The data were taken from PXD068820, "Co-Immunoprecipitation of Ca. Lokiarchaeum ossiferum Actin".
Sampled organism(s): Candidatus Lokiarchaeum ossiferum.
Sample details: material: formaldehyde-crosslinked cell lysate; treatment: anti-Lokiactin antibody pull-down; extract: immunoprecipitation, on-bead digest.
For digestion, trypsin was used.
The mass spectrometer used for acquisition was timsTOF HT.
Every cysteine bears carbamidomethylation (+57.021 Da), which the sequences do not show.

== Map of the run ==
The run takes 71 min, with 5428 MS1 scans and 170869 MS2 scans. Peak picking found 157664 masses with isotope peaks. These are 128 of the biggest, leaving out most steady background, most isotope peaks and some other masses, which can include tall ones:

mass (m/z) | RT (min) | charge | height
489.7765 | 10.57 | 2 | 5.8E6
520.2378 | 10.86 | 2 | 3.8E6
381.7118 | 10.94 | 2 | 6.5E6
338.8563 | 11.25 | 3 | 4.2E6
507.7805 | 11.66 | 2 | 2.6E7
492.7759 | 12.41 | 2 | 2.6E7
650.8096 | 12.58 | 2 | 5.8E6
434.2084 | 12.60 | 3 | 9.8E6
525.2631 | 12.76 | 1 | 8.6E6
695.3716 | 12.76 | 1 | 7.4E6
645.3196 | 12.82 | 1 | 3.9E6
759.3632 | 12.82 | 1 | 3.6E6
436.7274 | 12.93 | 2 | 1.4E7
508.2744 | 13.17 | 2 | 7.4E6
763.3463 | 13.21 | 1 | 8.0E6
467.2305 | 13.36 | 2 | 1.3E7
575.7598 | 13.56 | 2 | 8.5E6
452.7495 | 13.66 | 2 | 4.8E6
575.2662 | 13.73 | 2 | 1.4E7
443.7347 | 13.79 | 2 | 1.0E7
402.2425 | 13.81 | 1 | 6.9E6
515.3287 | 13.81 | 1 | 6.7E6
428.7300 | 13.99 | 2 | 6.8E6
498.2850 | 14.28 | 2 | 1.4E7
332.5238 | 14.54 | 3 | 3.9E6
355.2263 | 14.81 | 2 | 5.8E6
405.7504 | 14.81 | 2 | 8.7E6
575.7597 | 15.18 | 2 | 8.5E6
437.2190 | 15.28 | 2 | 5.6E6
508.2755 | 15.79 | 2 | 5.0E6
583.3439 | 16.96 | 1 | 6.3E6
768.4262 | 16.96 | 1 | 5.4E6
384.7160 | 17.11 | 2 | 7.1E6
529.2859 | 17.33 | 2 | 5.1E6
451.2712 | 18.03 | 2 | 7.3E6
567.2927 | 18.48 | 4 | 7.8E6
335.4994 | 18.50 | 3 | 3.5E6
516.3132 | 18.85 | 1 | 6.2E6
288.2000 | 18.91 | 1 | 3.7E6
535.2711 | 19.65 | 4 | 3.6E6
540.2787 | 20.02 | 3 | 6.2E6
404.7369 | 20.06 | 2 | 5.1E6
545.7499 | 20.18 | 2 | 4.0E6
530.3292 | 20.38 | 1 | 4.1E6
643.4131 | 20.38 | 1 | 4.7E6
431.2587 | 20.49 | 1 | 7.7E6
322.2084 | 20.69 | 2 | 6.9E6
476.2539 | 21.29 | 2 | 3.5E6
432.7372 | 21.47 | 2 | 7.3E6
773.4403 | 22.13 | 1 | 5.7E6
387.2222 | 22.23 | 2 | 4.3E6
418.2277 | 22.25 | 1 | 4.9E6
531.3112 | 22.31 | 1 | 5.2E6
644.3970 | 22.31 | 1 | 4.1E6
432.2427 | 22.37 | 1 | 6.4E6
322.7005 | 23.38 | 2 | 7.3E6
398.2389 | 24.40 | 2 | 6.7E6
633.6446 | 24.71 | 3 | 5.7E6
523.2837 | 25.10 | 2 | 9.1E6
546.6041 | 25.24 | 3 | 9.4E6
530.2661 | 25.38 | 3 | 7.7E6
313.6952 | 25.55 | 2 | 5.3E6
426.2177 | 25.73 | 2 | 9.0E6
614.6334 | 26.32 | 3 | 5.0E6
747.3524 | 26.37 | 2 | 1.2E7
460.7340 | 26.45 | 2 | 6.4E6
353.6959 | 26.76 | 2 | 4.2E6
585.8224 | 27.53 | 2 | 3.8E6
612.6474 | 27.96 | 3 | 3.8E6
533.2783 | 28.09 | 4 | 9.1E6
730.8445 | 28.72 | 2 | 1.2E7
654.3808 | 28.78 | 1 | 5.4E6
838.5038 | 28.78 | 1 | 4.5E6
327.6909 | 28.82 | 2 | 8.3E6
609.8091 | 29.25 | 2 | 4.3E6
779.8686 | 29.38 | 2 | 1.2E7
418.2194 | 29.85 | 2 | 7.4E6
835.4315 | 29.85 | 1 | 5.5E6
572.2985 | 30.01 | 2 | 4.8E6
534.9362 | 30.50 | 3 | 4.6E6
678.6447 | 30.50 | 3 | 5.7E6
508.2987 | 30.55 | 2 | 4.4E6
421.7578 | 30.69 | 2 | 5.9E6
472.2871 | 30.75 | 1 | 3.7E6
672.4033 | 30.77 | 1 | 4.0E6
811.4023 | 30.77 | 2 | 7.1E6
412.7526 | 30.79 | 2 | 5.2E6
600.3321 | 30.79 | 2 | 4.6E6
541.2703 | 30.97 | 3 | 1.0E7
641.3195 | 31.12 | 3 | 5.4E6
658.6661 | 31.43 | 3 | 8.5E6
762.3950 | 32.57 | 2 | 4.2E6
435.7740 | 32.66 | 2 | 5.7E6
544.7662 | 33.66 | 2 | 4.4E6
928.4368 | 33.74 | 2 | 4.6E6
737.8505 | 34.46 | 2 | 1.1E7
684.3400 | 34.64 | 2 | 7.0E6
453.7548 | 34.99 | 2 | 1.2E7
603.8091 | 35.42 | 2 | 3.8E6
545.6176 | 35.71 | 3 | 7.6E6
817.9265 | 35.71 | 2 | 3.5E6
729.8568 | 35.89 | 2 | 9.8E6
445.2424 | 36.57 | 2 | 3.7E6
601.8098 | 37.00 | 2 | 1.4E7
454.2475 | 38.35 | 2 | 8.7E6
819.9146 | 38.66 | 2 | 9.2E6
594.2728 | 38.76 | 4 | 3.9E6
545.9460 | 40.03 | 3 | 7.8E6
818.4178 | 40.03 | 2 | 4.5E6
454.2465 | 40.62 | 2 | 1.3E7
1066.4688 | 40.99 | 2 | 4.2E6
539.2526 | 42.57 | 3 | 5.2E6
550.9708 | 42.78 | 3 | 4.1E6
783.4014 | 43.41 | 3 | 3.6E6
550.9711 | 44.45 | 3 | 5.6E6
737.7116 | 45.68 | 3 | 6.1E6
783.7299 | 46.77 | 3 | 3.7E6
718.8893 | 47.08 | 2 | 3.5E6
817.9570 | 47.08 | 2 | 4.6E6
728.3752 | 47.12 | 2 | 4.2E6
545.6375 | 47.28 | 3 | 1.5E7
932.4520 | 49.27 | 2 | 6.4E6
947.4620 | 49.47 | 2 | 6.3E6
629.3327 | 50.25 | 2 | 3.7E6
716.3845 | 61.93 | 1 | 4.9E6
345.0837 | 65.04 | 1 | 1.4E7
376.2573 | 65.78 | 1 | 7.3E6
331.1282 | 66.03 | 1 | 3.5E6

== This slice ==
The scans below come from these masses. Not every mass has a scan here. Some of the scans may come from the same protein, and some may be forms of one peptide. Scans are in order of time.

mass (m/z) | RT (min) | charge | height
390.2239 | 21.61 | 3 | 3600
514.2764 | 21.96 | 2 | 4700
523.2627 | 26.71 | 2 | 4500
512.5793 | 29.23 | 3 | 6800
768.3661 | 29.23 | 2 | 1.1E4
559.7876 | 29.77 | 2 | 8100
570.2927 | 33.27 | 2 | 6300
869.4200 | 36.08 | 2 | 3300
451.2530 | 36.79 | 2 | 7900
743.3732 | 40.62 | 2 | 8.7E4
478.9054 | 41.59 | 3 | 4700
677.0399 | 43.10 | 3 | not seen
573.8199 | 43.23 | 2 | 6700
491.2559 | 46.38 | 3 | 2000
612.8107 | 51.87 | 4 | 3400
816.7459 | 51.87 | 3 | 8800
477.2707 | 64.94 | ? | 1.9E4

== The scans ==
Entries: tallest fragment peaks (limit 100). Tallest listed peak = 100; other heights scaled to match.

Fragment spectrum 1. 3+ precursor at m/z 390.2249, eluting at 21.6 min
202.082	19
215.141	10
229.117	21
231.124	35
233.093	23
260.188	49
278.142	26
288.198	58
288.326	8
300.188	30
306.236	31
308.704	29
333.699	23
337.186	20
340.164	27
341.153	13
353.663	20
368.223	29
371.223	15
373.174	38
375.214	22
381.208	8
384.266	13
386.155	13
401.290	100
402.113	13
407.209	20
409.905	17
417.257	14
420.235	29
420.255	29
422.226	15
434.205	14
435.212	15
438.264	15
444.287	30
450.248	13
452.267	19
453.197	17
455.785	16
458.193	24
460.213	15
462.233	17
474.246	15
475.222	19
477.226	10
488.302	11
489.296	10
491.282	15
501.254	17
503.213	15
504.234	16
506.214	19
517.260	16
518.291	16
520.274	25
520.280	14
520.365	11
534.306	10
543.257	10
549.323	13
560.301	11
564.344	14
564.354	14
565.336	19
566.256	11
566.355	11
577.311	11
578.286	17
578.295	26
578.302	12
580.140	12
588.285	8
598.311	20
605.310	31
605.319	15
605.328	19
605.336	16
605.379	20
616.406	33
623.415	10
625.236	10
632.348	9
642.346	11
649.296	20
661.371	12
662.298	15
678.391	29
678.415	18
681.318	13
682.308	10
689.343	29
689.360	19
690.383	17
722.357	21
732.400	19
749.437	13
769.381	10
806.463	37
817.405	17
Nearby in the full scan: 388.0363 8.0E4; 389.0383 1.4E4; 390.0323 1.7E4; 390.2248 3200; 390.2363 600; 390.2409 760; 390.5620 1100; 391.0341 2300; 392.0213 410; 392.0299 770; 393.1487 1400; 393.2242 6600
Possible peptides:
* KHPGANYIIR | secure
From: DNA-directed RNA polymerase subunit Rpo1N (rpo1N, A0ABY6HPN1)
Assignments: y2 (288.198), y3 (401.290), y4 (564.354), y5 (678.391), y6 (749.437), y6^2 (375.214), y7 (806.463), y8^2 (452.267), b4 (420.235), b5 (491.282), b6 (605.319), y3-NH3 (384.266), y5-NH3 (661.371), y6-NH3 (732.400), b5-NH3 (474.246), b6-NH3 (588.285), int PGAN (340.164)

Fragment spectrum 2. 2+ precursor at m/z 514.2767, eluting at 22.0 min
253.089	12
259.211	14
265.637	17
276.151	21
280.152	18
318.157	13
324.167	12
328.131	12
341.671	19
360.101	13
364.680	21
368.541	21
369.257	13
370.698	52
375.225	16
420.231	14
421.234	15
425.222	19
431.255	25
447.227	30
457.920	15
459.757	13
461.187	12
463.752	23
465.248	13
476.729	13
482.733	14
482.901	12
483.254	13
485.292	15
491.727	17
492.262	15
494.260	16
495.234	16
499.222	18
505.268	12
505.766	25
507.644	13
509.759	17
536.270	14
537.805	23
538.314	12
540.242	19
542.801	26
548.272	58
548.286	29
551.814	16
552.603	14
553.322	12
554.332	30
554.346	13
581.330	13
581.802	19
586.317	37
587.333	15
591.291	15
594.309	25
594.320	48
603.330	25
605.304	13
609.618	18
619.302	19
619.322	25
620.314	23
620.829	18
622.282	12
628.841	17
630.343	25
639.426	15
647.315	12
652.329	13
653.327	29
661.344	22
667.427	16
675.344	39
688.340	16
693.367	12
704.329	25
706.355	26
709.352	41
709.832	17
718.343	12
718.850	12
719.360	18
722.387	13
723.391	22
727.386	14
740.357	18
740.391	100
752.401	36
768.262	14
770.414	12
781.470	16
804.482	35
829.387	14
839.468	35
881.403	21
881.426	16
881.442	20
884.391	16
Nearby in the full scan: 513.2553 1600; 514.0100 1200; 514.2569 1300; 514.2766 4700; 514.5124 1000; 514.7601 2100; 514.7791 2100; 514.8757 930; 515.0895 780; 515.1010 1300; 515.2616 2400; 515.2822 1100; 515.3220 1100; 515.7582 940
Possible peptides:
* TSVHDIVEK | secure
From: HTH cro/C1-type domain-containing protein (NEF87_000646, A0ABY6HLS8)
Assignments: y2 (276.151), y3 (375.225), y5 (603.330), y6 (740.391), y6^2 (370.698), y7 (839.468), y7^2 (420.231), y8^2 (463.752), b4 (425.222), b5 (540.242), b6 (653.327), b7 (752.401), b8 (881.442), y5-NH3 (586.317), y6-H2O (722.387), b6-H2O^2 (318.157), p-H2O^2 (505.268), p-NH3^2 (505.766), int SVH (324.167), int VHDI (465.248)
Probably mixed in: RVLGQLHGGPSSCSATGTNR (4+, m/z 514.51): b5 (554.346), y6 (619.322), b6 (667.427), y7 (706.355), b7 (804.482)

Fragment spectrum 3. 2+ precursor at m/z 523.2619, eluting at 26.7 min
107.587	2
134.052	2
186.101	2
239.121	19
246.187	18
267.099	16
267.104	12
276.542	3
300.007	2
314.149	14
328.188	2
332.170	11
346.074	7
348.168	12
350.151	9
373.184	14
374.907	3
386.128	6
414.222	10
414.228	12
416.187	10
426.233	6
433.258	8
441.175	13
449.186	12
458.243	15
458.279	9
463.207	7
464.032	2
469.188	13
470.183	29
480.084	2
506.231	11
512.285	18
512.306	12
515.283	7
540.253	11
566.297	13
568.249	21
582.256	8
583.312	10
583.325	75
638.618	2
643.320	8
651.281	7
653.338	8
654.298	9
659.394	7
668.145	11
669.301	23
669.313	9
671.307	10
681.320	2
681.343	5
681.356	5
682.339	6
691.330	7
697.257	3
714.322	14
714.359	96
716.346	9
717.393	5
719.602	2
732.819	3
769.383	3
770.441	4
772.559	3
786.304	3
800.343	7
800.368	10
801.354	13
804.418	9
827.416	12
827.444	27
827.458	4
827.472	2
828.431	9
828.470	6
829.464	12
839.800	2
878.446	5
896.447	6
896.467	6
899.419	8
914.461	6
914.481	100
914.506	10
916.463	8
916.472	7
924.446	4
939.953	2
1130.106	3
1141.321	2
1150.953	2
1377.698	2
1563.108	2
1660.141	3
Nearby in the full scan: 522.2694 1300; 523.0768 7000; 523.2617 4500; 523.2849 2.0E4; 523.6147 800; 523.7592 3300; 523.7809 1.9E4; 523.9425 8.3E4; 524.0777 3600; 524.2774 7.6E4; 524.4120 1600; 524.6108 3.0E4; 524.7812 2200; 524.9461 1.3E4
Possible peptides:
* MSIMAHEVK | secure
From: DNA-directed RNA polymerase subunit Rpo1N (rpo1N, A0ABY6HPN1)
Assignments: y2 (246.187), y4 (512.285), y5 (583.325), y6 (714.359), y7 (827.444), y7^2 (414.228), y8 (914.481), b3 (332.170), b4 (463.207), b6 (671.307), b7 (800.343), b8 (899.419), y5-NH3 (566.297), y8-H2O (896.467), b3-H2O (314.149), int MAHE (469.188)

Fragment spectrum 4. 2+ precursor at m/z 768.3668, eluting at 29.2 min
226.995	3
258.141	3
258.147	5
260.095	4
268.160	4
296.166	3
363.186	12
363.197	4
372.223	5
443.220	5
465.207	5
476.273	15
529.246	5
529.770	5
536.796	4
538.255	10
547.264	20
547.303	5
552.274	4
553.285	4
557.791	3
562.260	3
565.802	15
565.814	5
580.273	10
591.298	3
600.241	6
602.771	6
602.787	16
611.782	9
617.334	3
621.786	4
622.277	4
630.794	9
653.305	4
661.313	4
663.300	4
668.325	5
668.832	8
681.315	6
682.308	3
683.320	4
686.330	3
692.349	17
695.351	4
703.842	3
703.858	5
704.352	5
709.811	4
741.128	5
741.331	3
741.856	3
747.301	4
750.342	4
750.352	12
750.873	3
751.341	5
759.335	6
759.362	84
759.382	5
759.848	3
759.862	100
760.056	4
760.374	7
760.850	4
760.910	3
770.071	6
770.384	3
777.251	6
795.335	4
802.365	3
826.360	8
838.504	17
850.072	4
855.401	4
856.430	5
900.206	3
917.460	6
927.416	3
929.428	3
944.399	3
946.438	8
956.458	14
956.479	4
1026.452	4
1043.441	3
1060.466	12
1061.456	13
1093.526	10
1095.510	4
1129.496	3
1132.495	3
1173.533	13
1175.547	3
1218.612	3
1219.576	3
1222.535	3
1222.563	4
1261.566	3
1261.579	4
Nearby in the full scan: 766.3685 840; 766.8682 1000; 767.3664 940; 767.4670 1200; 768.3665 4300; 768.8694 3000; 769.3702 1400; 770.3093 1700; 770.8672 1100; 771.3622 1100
Possible peptides:
* EALEHTYTDLSEK | secure
From: Glutamyl-tRNA(Gln) amidotransferase subunit E (gatE, A0ABY6HRA0)
Assignments: y3 (363.186), y4 (476.273), y5 (591.298), y6 (692.349), y7 (855.401), y8 (956.458), y9 (1093.526), y9^2 (547.264), y10 (1222.563), y10^2 (611.782), y11^2 (668.325), y12^2 (703.842), b4 (443.220), b5 (580.273), b6 (681.315), b9 (1060.466), b10 (1173.533), b11^2 (630.794), y2-H2O (258.147), y9-H2O^2 (538.255), y10-H2O^2 (602.771), b3-H2O (296.166), b5-H2O (562.260), b6-H2O (663.300), b7-H2O (826.360), b8-H2O (927.416), b11-H2O^2 (621.786), a5 (552.274), p-H2O^2 (759.362), p-NH3^2 (759.848), y11^2 iso1 (668.832), p-H2O^2 iso1 (759.862)

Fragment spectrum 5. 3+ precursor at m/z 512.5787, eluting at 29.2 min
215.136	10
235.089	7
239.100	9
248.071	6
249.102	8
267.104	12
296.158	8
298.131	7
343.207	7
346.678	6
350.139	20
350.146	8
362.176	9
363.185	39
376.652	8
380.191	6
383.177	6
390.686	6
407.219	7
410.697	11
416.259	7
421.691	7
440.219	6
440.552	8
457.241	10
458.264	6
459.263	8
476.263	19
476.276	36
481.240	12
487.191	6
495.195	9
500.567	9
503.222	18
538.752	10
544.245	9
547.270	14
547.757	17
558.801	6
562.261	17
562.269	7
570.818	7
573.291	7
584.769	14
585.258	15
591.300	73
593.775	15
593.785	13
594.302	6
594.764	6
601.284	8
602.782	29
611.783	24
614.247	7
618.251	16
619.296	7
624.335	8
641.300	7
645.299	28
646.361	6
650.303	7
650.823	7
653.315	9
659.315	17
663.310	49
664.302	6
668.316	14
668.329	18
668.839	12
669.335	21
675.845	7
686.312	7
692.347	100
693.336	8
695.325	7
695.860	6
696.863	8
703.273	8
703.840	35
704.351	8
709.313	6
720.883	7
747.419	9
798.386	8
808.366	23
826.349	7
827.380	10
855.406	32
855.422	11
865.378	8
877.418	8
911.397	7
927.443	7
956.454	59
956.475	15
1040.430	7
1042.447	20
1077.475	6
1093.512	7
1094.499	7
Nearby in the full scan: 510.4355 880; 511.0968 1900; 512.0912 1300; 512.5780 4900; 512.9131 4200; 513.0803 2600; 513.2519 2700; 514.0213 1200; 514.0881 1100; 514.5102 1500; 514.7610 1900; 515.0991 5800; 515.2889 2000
The same neutral mass as scan 4, at another charge and at about the same time. The peaks in common include scan 4's y6, y7, y8, y9, y9^2, y10^2, y11^2 and y12^2.
Possible peptides:
* EALEHTYTDLSEK | secure
From: Glutamyl-tRNA(Gln) amidotransferase subunit E (gatE, A0ABY6HRA0)
Assignments: y3 (363.185), y4 (476.276), y5 (591.300), y5^2 (296.158), y6 (692.347), y6^2 (346.678), y7 (855.406), y8 (956.454), y9 (1093.512), y9^2 (547.270), y10^2 (611.783), y11^2 (668.329), y12^2 (703.840), b12^2 (695.325), y4-H2O (458.264), y5-H2O (573.291), y9-NH3^2 (538.752), y10-H2O^2 (602.782), y11-H2O^2 (659.315), b5-H2O (562.261), b6-H2O (663.310), b9-H2O (1042.447), b12-H2O^2 (686.312), int LEH (380.191), int LEHT (481.240), int HTYT (503.222)

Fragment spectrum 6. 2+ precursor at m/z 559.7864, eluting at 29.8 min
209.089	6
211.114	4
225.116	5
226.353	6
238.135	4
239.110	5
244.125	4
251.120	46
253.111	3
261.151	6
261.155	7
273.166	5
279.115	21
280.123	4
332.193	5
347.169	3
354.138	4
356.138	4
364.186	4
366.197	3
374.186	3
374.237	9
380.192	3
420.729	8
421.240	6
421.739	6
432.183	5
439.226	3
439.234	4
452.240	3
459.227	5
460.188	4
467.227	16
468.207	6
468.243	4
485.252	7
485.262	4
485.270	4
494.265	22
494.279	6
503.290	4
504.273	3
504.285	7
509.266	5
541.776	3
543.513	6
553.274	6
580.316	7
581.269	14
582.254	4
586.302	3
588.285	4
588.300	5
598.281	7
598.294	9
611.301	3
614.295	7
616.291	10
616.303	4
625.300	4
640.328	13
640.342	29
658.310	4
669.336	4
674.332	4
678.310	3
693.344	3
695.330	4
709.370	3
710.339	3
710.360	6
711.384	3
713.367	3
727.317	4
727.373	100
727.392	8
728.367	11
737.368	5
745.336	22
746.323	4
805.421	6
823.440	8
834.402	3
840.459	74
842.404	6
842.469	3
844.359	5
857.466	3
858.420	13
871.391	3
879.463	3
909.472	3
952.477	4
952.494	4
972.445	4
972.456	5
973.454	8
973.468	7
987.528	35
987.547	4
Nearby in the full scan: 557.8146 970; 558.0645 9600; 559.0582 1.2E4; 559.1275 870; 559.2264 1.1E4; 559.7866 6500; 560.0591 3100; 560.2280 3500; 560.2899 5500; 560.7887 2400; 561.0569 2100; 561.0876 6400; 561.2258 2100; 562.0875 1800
Possible peptides:
* MFLSHEINK | secure
From: Glutamyl-tRNA(Gln) amidotransferase subunit E (gatE, A0ABY6HRA0)
Assignments: y2 (261.155), y3 (374.237), y4 (503.290), y5 (640.342), y6 (727.373), y6^2 (364.186), y7 (840.459), y7^2 (420.729), y8 (987.528), y8^2 (494.265), b2 (279.115), b5 (616.291), b6 (745.336), b7 (858.420), b8 (972.456), y2-NH3 (244.125), y4-H2O (485.270), y6-H2O (709.370), y6-NH3 (710.339), y7-NH3 (823.440), y8-H2O^2 (485.262), b3-H2O (374.186), b5-H2O (598.281), b6-H2O (727.317), a2 (251.120), int SHE (354.138), int HEI (380.192), int LSHE (467.227), int FLSH (485.252)

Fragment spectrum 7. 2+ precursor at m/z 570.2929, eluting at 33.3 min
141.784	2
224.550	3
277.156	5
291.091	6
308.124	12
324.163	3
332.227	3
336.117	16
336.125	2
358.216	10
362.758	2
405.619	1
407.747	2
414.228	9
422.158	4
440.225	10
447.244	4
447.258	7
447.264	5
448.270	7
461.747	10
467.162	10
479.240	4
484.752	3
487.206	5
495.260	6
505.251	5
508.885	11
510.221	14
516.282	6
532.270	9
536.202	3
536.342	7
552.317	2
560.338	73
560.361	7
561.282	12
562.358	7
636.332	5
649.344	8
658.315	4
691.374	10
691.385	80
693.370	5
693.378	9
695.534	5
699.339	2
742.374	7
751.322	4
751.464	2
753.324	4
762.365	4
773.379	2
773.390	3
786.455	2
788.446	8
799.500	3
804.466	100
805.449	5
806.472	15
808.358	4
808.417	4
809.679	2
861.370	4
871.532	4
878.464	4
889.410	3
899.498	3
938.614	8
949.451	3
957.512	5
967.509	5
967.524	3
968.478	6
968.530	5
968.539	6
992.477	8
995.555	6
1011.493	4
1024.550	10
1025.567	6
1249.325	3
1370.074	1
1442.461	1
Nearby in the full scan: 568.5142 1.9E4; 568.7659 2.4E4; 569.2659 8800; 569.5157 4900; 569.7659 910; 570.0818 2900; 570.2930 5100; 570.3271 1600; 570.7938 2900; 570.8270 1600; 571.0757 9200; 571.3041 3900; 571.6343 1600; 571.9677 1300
Possible peptides:
* DGYLMLDGKK | secure
From: Glutamyl-tRNA(Gln) amidotransferase subunit E (gatE, A0ABY6HRA0)
Assignments: y3 (332.227), y4 (447.258), y5 (560.338), y6 (691.385), y7 (804.466), y8 (967.524), y9 (1024.550), b3 (336.117), b7 (808.358), y7-H2O (786.455), a3 (308.124), p-H2O^2 (561.282), int YL (277.156), int LML (358.216)

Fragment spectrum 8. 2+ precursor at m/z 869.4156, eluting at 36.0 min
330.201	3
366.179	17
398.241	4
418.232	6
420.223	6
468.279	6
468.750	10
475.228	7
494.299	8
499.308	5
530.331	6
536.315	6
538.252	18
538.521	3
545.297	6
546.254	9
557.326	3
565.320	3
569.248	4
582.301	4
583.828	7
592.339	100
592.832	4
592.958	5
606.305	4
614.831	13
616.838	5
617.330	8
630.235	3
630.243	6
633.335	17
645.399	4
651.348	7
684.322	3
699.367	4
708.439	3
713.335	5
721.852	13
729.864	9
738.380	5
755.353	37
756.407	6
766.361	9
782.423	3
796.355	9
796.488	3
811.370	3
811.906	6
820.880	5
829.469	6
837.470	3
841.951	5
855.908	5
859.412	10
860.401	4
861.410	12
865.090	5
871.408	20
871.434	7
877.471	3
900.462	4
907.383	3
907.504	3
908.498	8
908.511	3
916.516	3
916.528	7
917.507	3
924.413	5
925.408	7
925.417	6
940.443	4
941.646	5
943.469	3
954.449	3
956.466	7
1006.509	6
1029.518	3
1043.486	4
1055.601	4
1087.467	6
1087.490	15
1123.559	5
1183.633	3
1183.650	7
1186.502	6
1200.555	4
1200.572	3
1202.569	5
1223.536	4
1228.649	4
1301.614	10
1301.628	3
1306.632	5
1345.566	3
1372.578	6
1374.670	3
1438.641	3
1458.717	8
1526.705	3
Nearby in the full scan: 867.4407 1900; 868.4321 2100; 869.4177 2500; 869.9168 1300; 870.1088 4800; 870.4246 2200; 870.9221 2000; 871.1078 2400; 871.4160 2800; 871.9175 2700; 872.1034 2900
Possible peptides:
* DIHATIYQSYADANR | secure
From: DNA-directed RNA polymerase subunit Rpo1N (rpo1N, A0ABY6HPN1)
Assignments: y4 (475.228), y5 (546.254), y7 (796.355), y8 (924.413), y9 (1087.490), y10 (1200.572), y11 (1301.614), y13^2 (755.353), y14^2 (811.906), b3 (366.179), b5 (538.252), b6 (651.348), b9 (1029.518), y8-NH3 (907.383), b6-H2O (633.335), p-H2O^2 (860.401)

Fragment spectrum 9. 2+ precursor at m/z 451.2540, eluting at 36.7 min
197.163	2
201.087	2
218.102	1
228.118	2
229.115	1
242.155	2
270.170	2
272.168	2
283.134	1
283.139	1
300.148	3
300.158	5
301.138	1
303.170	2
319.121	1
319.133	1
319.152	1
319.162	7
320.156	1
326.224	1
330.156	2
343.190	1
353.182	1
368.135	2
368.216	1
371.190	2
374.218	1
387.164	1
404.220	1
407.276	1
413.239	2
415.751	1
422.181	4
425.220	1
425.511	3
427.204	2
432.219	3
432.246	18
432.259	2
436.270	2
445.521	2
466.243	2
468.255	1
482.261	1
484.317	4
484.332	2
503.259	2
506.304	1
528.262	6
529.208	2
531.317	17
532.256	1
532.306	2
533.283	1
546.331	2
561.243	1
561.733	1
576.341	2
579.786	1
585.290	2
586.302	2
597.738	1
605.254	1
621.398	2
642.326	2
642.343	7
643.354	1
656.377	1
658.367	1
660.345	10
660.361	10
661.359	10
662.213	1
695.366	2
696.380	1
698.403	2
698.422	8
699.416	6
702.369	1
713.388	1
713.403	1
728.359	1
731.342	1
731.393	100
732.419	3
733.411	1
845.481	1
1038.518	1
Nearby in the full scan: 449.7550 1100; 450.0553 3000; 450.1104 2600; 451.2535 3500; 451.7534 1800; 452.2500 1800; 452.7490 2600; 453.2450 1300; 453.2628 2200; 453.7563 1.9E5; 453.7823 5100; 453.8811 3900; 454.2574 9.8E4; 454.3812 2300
Possible peptides:
* GIAEVLDGK | secure
From: DNA-directed RNA polymerase subunit Rpo1N (rpo1N, A0ABY6HPN1)
Assignments: y3 (319.162), y4 (432.246), y5 (531.317), y6 (660.361), y7 (731.393), b4 (371.190), y6-H2O (642.343), y7-H2O (713.388), b4-H2O (353.182), int AE (201.087), int AEV (300.158), int IAEV (413.239)

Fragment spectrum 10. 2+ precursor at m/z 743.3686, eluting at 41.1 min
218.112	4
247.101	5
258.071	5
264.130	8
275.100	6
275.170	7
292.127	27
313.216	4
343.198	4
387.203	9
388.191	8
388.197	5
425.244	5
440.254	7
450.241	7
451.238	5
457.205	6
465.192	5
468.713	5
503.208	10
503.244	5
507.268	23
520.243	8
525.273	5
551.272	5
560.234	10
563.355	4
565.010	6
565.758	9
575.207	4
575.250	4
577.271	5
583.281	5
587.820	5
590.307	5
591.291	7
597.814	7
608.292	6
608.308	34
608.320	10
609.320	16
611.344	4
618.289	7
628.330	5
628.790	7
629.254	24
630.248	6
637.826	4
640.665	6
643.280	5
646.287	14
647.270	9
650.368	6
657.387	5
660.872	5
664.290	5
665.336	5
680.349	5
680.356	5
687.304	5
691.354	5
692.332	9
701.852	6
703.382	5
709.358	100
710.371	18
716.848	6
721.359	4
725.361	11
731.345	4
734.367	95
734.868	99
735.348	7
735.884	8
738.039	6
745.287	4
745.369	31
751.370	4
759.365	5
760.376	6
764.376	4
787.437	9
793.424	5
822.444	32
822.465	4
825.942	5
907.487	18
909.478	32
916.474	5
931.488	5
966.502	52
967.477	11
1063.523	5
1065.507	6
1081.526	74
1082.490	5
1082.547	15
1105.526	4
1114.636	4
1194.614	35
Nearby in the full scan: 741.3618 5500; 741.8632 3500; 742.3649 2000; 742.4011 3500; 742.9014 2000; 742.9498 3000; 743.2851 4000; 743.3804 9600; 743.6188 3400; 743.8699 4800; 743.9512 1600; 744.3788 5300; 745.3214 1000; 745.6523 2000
Possible peptides:
* QYLDGSITTGFQR | secure
From: Glutamyl-tRNA(Gln) amidotransferase subunit E (gatE, A0ABY6HRA0)
Assignments: y3 (450.241), y4 (507.268), y5 (608.320), y6 (709.358), y7 (822.444), y8 (909.478), y9 (966.502), y10 (1081.526), y11 (1194.614), y11^2 (597.814), b2 (292.127), b4 (520.243), b5 (577.271), b6 (664.290), y5-H2O (590.307), y5-NH3 (591.291), y6-H2O (691.354), y6-NH3 (692.332), y10-H2O (1063.523), b2-NH3 (275.100), b3-H2O (387.203), b3-NH3 (388.191), b4-NH3 (503.208), b5-NH3 (560.234), b6-H2O (646.287), b6-NH3 (647.270), b7-H2O (759.365), a2 (264.130), p-H2O^2 (734.367), p-NH3^2 (734.868)

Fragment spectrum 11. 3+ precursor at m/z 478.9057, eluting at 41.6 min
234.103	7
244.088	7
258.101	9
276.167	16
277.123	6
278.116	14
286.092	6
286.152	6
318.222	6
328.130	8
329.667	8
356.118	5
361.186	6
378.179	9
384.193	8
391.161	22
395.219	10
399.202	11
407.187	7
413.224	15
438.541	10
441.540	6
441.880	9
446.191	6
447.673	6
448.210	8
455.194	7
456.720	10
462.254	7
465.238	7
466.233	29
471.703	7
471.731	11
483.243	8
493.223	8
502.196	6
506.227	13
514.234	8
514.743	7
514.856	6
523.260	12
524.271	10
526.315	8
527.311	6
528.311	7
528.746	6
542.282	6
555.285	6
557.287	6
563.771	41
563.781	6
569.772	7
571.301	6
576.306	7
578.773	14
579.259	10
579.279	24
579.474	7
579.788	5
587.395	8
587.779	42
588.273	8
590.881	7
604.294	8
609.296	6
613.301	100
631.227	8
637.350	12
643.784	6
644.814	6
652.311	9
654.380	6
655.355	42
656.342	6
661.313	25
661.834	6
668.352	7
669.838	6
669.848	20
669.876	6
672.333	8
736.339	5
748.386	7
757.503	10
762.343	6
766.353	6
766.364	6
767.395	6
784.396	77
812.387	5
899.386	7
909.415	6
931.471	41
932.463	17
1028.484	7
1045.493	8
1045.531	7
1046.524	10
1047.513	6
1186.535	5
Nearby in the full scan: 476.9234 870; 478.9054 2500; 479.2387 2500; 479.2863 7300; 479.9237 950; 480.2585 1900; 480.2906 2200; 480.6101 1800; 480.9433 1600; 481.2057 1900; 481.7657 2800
Possible peptides:
* LFENFEELHTR | secure
From: DUF655 domain-containing protein (NEF87_002939, A0ABY6HVR9)
Assignments: y2 (276.167), y3 (413.224), y4 (526.315), y5 (655.355), y6 (784.396), y7 (931.471), y7^2 (466.233), y8 (1045.493), y8^2 (523.260), y9^2 (587.779), y10^2 (661.313), b7 (909.415), y3-H2O (395.219), y5-H2O (637.350), y6-NH3^2 (384.193), y8-NH3 (1028.484), y8-NH3^2 (514.743), y9-H2O^2 (578.773), y9-NH3^2 (579.259), y10-H2O^2 (652.311), b6-H2O (762.343), int FEN (391.161)

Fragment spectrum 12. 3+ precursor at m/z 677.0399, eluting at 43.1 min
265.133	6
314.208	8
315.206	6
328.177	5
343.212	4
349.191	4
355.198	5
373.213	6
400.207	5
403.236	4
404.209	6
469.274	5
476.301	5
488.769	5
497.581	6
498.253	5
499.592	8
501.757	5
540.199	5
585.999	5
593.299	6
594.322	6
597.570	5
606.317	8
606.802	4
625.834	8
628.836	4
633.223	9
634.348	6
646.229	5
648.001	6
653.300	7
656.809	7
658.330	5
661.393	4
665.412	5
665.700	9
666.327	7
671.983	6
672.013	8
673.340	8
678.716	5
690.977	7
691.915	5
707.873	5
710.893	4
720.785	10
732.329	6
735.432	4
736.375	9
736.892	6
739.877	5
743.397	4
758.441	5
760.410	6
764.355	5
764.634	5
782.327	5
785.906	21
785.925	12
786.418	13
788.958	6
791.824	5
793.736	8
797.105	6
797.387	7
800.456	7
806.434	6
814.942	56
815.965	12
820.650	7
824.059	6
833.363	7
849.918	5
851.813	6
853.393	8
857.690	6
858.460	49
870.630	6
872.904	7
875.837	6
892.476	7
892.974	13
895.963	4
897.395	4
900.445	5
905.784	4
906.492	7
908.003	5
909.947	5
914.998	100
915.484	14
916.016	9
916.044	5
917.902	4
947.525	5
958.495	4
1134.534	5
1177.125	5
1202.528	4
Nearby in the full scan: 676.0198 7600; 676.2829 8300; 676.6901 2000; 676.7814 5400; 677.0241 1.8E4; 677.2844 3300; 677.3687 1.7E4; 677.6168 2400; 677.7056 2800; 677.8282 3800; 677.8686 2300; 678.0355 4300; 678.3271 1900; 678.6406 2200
Possible peptides:
* TVISPNPHISLNQVGVPEK | uncertain
From: DNA-directed RNA polymerase subunit Rpo1N (rpo1N, A0ABY6HPN1), if the peptide is right
Assignments: y3 (373.213), y15^2 (814.942), y16^2 (858.460), y17^2 (914.998), b3 (314.208), y3-H2O (355.198), y15-NH3^2 (806.434), y17-NH3^2 (906.492), b6-H2O (594.322), b12-NH3^2 (628.836)

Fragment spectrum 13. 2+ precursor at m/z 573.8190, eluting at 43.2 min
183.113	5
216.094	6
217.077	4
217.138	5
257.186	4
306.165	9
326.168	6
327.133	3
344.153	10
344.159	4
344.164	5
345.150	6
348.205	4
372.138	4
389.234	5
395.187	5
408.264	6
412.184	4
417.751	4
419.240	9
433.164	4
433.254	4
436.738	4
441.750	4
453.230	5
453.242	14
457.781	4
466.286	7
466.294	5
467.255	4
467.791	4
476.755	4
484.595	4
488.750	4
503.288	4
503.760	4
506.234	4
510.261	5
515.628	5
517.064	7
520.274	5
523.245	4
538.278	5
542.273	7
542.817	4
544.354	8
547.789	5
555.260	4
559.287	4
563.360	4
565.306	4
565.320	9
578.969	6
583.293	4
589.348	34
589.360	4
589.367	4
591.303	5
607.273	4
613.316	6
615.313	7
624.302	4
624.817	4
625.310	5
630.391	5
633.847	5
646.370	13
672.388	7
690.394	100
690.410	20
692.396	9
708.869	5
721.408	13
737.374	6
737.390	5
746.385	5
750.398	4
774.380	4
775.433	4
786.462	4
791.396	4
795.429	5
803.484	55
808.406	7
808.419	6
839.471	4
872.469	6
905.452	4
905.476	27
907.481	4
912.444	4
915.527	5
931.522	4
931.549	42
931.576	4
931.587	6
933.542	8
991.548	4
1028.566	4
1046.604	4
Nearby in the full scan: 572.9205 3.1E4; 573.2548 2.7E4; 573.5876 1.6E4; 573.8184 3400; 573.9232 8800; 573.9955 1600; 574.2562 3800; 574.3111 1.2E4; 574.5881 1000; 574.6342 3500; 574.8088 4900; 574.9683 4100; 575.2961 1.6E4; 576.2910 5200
Possible peptides:
* TNQITGILMR | secure
From: Glutamyl-tRNA(Gln) amidotransferase subunit E (gatE, A0ABY6HRA0)
Assignments: y2 (306.165), y3 (419.240), y5 (589.348), y6 (690.394), y7 (803.484), y8 (931.549), b3 (344.159), b6 (615.313), y6-H2O (672.388), y7-NH3 (786.462), y9-NH3 (1028.566), b3-NH3 (327.133), p-NH3^2 (565.306)

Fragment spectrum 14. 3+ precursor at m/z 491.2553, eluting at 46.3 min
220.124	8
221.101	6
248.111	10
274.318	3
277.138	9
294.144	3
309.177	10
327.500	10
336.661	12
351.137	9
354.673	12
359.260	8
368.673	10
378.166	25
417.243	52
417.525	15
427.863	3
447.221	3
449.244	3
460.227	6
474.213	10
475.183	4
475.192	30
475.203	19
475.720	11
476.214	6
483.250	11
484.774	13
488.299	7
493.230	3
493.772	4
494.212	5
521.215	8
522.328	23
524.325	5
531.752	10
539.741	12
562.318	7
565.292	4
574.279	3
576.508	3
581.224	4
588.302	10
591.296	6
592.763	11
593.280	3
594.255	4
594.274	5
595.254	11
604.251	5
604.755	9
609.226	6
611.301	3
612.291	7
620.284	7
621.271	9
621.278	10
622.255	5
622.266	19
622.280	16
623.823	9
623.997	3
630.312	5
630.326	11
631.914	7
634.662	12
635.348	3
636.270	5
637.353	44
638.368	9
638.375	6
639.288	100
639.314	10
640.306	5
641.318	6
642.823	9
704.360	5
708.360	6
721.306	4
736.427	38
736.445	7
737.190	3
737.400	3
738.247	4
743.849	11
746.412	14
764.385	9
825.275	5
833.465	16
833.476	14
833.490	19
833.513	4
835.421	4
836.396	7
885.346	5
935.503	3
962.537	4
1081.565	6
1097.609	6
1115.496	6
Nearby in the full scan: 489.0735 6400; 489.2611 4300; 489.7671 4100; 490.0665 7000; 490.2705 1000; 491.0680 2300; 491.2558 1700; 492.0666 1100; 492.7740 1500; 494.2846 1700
Possible peptides:
* QHPEFPVDYVLK | probable
From: DNA-directed RNA polymerase subunit Rpo1N (rpo1N, A0ABY6HPN1)
Assignments: y3 (359.260), y4 (522.328), y5 (637.353), y6 (736.427), y7 (833.476), y7^2 (417.243), b5 (639.288), b6^2 (368.673), b7 (835.421), b8^2 (475.720), y8-H2O (962.537), b2-H2O (248.111), b4-H2O (474.213), b4-NH3 (475.192), b5-H2O (621.278), b5-NH3 (622.266), int VDY (378.166)

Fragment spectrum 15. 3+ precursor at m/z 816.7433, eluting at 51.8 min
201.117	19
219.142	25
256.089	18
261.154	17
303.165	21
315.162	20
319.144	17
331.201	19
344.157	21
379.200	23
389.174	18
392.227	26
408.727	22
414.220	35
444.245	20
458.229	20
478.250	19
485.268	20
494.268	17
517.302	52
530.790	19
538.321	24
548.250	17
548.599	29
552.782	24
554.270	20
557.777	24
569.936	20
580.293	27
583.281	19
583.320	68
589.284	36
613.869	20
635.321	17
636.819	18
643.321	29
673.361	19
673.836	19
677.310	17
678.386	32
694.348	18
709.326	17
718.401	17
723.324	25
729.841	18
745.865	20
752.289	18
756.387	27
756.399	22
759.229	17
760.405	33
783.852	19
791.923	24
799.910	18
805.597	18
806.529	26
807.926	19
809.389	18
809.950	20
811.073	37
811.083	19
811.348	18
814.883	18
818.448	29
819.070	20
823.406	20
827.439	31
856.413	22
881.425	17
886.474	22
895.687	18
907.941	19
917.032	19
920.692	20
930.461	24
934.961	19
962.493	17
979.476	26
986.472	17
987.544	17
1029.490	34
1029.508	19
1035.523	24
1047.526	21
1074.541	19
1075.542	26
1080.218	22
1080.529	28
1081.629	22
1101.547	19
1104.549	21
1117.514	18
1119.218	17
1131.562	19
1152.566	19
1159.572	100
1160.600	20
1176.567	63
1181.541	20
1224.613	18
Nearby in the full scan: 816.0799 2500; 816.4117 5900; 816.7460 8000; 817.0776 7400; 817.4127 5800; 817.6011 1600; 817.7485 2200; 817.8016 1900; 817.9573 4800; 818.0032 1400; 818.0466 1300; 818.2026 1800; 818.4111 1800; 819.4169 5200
Possible peptides:
* VRGDAGSIASDFLGDTAHSVIMTK | probable
From: DNA-directed RNA polymerase subunit Rpo1N (rpo1N, A0ABY6HPN1)
Assignments: y3 (379.200), y6 (678.386), y8 (886.474), y9 (987.544), y9^2 (494.268), y11 (1159.572), y11^2 (580.293), b7 (643.321), b8 (756.399), b9 (827.439), b9^2 (414.220), b11 (1029.490), b12 (1176.567), b14^2 (673.836), b21^2 (1035.523), y9-H2O^2 (485.268), b13-NH3^2 (636.819), p-NH3^3 (811.073), p^2 (1224.613)

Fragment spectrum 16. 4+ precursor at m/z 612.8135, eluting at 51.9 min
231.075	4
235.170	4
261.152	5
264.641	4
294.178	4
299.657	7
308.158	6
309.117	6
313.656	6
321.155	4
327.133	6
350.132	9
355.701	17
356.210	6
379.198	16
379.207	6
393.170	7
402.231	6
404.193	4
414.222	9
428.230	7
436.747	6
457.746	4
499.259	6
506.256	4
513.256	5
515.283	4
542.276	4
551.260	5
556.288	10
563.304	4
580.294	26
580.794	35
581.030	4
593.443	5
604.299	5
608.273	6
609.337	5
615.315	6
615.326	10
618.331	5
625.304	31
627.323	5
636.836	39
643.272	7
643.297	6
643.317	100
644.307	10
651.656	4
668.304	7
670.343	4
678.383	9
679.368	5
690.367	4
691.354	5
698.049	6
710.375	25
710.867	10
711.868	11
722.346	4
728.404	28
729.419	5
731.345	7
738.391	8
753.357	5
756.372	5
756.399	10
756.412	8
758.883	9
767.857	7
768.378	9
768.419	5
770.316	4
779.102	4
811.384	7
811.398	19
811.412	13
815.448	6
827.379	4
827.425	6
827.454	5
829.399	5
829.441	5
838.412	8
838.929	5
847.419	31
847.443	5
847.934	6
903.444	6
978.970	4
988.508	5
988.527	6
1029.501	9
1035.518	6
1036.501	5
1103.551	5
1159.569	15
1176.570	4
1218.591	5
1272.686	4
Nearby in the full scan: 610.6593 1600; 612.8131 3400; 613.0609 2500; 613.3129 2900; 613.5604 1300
Same neutral mass as scan 15, in a different charge state and at about the same time. Recurring here: scan 15's b9^2, b11, b12, b21^2, y3, y6, y11 and y11^2.
Possible peptides:
* VRGDAGSIASDFLGDTAHSVIMTK | secure
From: DNA-directed RNA polymerase subunit Rpo1N (rpo1N, A0ABY6HPN1)
Assignments: y3 (379.198), y6 (678.383), y7 (815.448), y11 (1159.569), y11^2 (580.294), y12 (1272.686), y12^2 (636.836), y13^2 (710.375), y15^2 (811.398), y17^2 (903.444), b4 (428.230), b5 (499.259), b6 (556.288), b7 (643.317), b8 (756.399), b9 (827.425), b9^2 (414.222), b10^2 (457.746), b11 (1029.501), b12 (1176.570), b15^2 (731.345), b20^2 (978.970), b21^2 (1035.518), y14-H2O^2 (758.883), y16-NH3^2 (838.412), b7-H2O (625.304), b8-H2O (738.391), b11-H2O^2 (506.256), b15-H2O^2 (722.346), a7 (615.326), a8 (728.404), y11^2 iso1 (580.794)

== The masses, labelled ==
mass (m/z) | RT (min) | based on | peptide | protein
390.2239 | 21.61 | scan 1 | KHPGANYIIR | rpo1N
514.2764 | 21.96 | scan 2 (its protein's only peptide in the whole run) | TSVHDIVEK | HTH cro/C1-type domain-containing protein (A0ABY6HLS8) (rests on one peptide)
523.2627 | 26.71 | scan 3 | MSIMAHEVK | rpo1N
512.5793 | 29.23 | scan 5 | EALEHTYTDLSEK | gatE
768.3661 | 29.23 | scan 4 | EALEHTYTDLSEK | gatE
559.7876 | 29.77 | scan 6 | MFLSHEINK | gatE
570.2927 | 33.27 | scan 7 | DGYLMLDGKK | gatE
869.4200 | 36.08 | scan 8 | DIHATIYQSYADANR | rpo1N
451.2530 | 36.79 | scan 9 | GIAEVLDGK | rpo1N
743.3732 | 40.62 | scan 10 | QYLDGSITTGFQR | gatE
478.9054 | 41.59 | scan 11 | LFENFEELHTR | DUF655 domain-containing protein (A0ABY6HVR9)
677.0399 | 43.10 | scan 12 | TVISPNPHISLNQVGVPEK (uncertain) | rpo1N, if the peptide is right
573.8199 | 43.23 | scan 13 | TNQITGILMR | gatE
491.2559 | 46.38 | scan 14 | QHPEFPVDYVLK | rpo1N
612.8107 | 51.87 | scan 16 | VRGDAGSIASDFLGDTAHSVIMTK | rpo1N
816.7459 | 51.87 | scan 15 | VRGDAGSIASDFLGDTAHSVIMTK | rpo1N
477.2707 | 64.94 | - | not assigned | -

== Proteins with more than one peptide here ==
- Scans 1, 3, 8, 9, 14, 15 and 16: 6 peptides of DNA-directed RNA polymerase subunit Rpo1N (rpo1N, A0ABY6HPN1). These scans cover residues 346-355, 403-411, 648-662, 698-721 and 878-898 of its 1026 residues. Scan 12 may belong here too.
- Scans 4, 5, 6, 7, 10 and 13: 5 peptides of Glutamyl-tRNA(Gln) amidotransferase subunit E (gatE, A0ABY6HRA0). These scans cover residues 131-143, 150-159, 289-301, 352-360 and 632-641 of its 664 residues.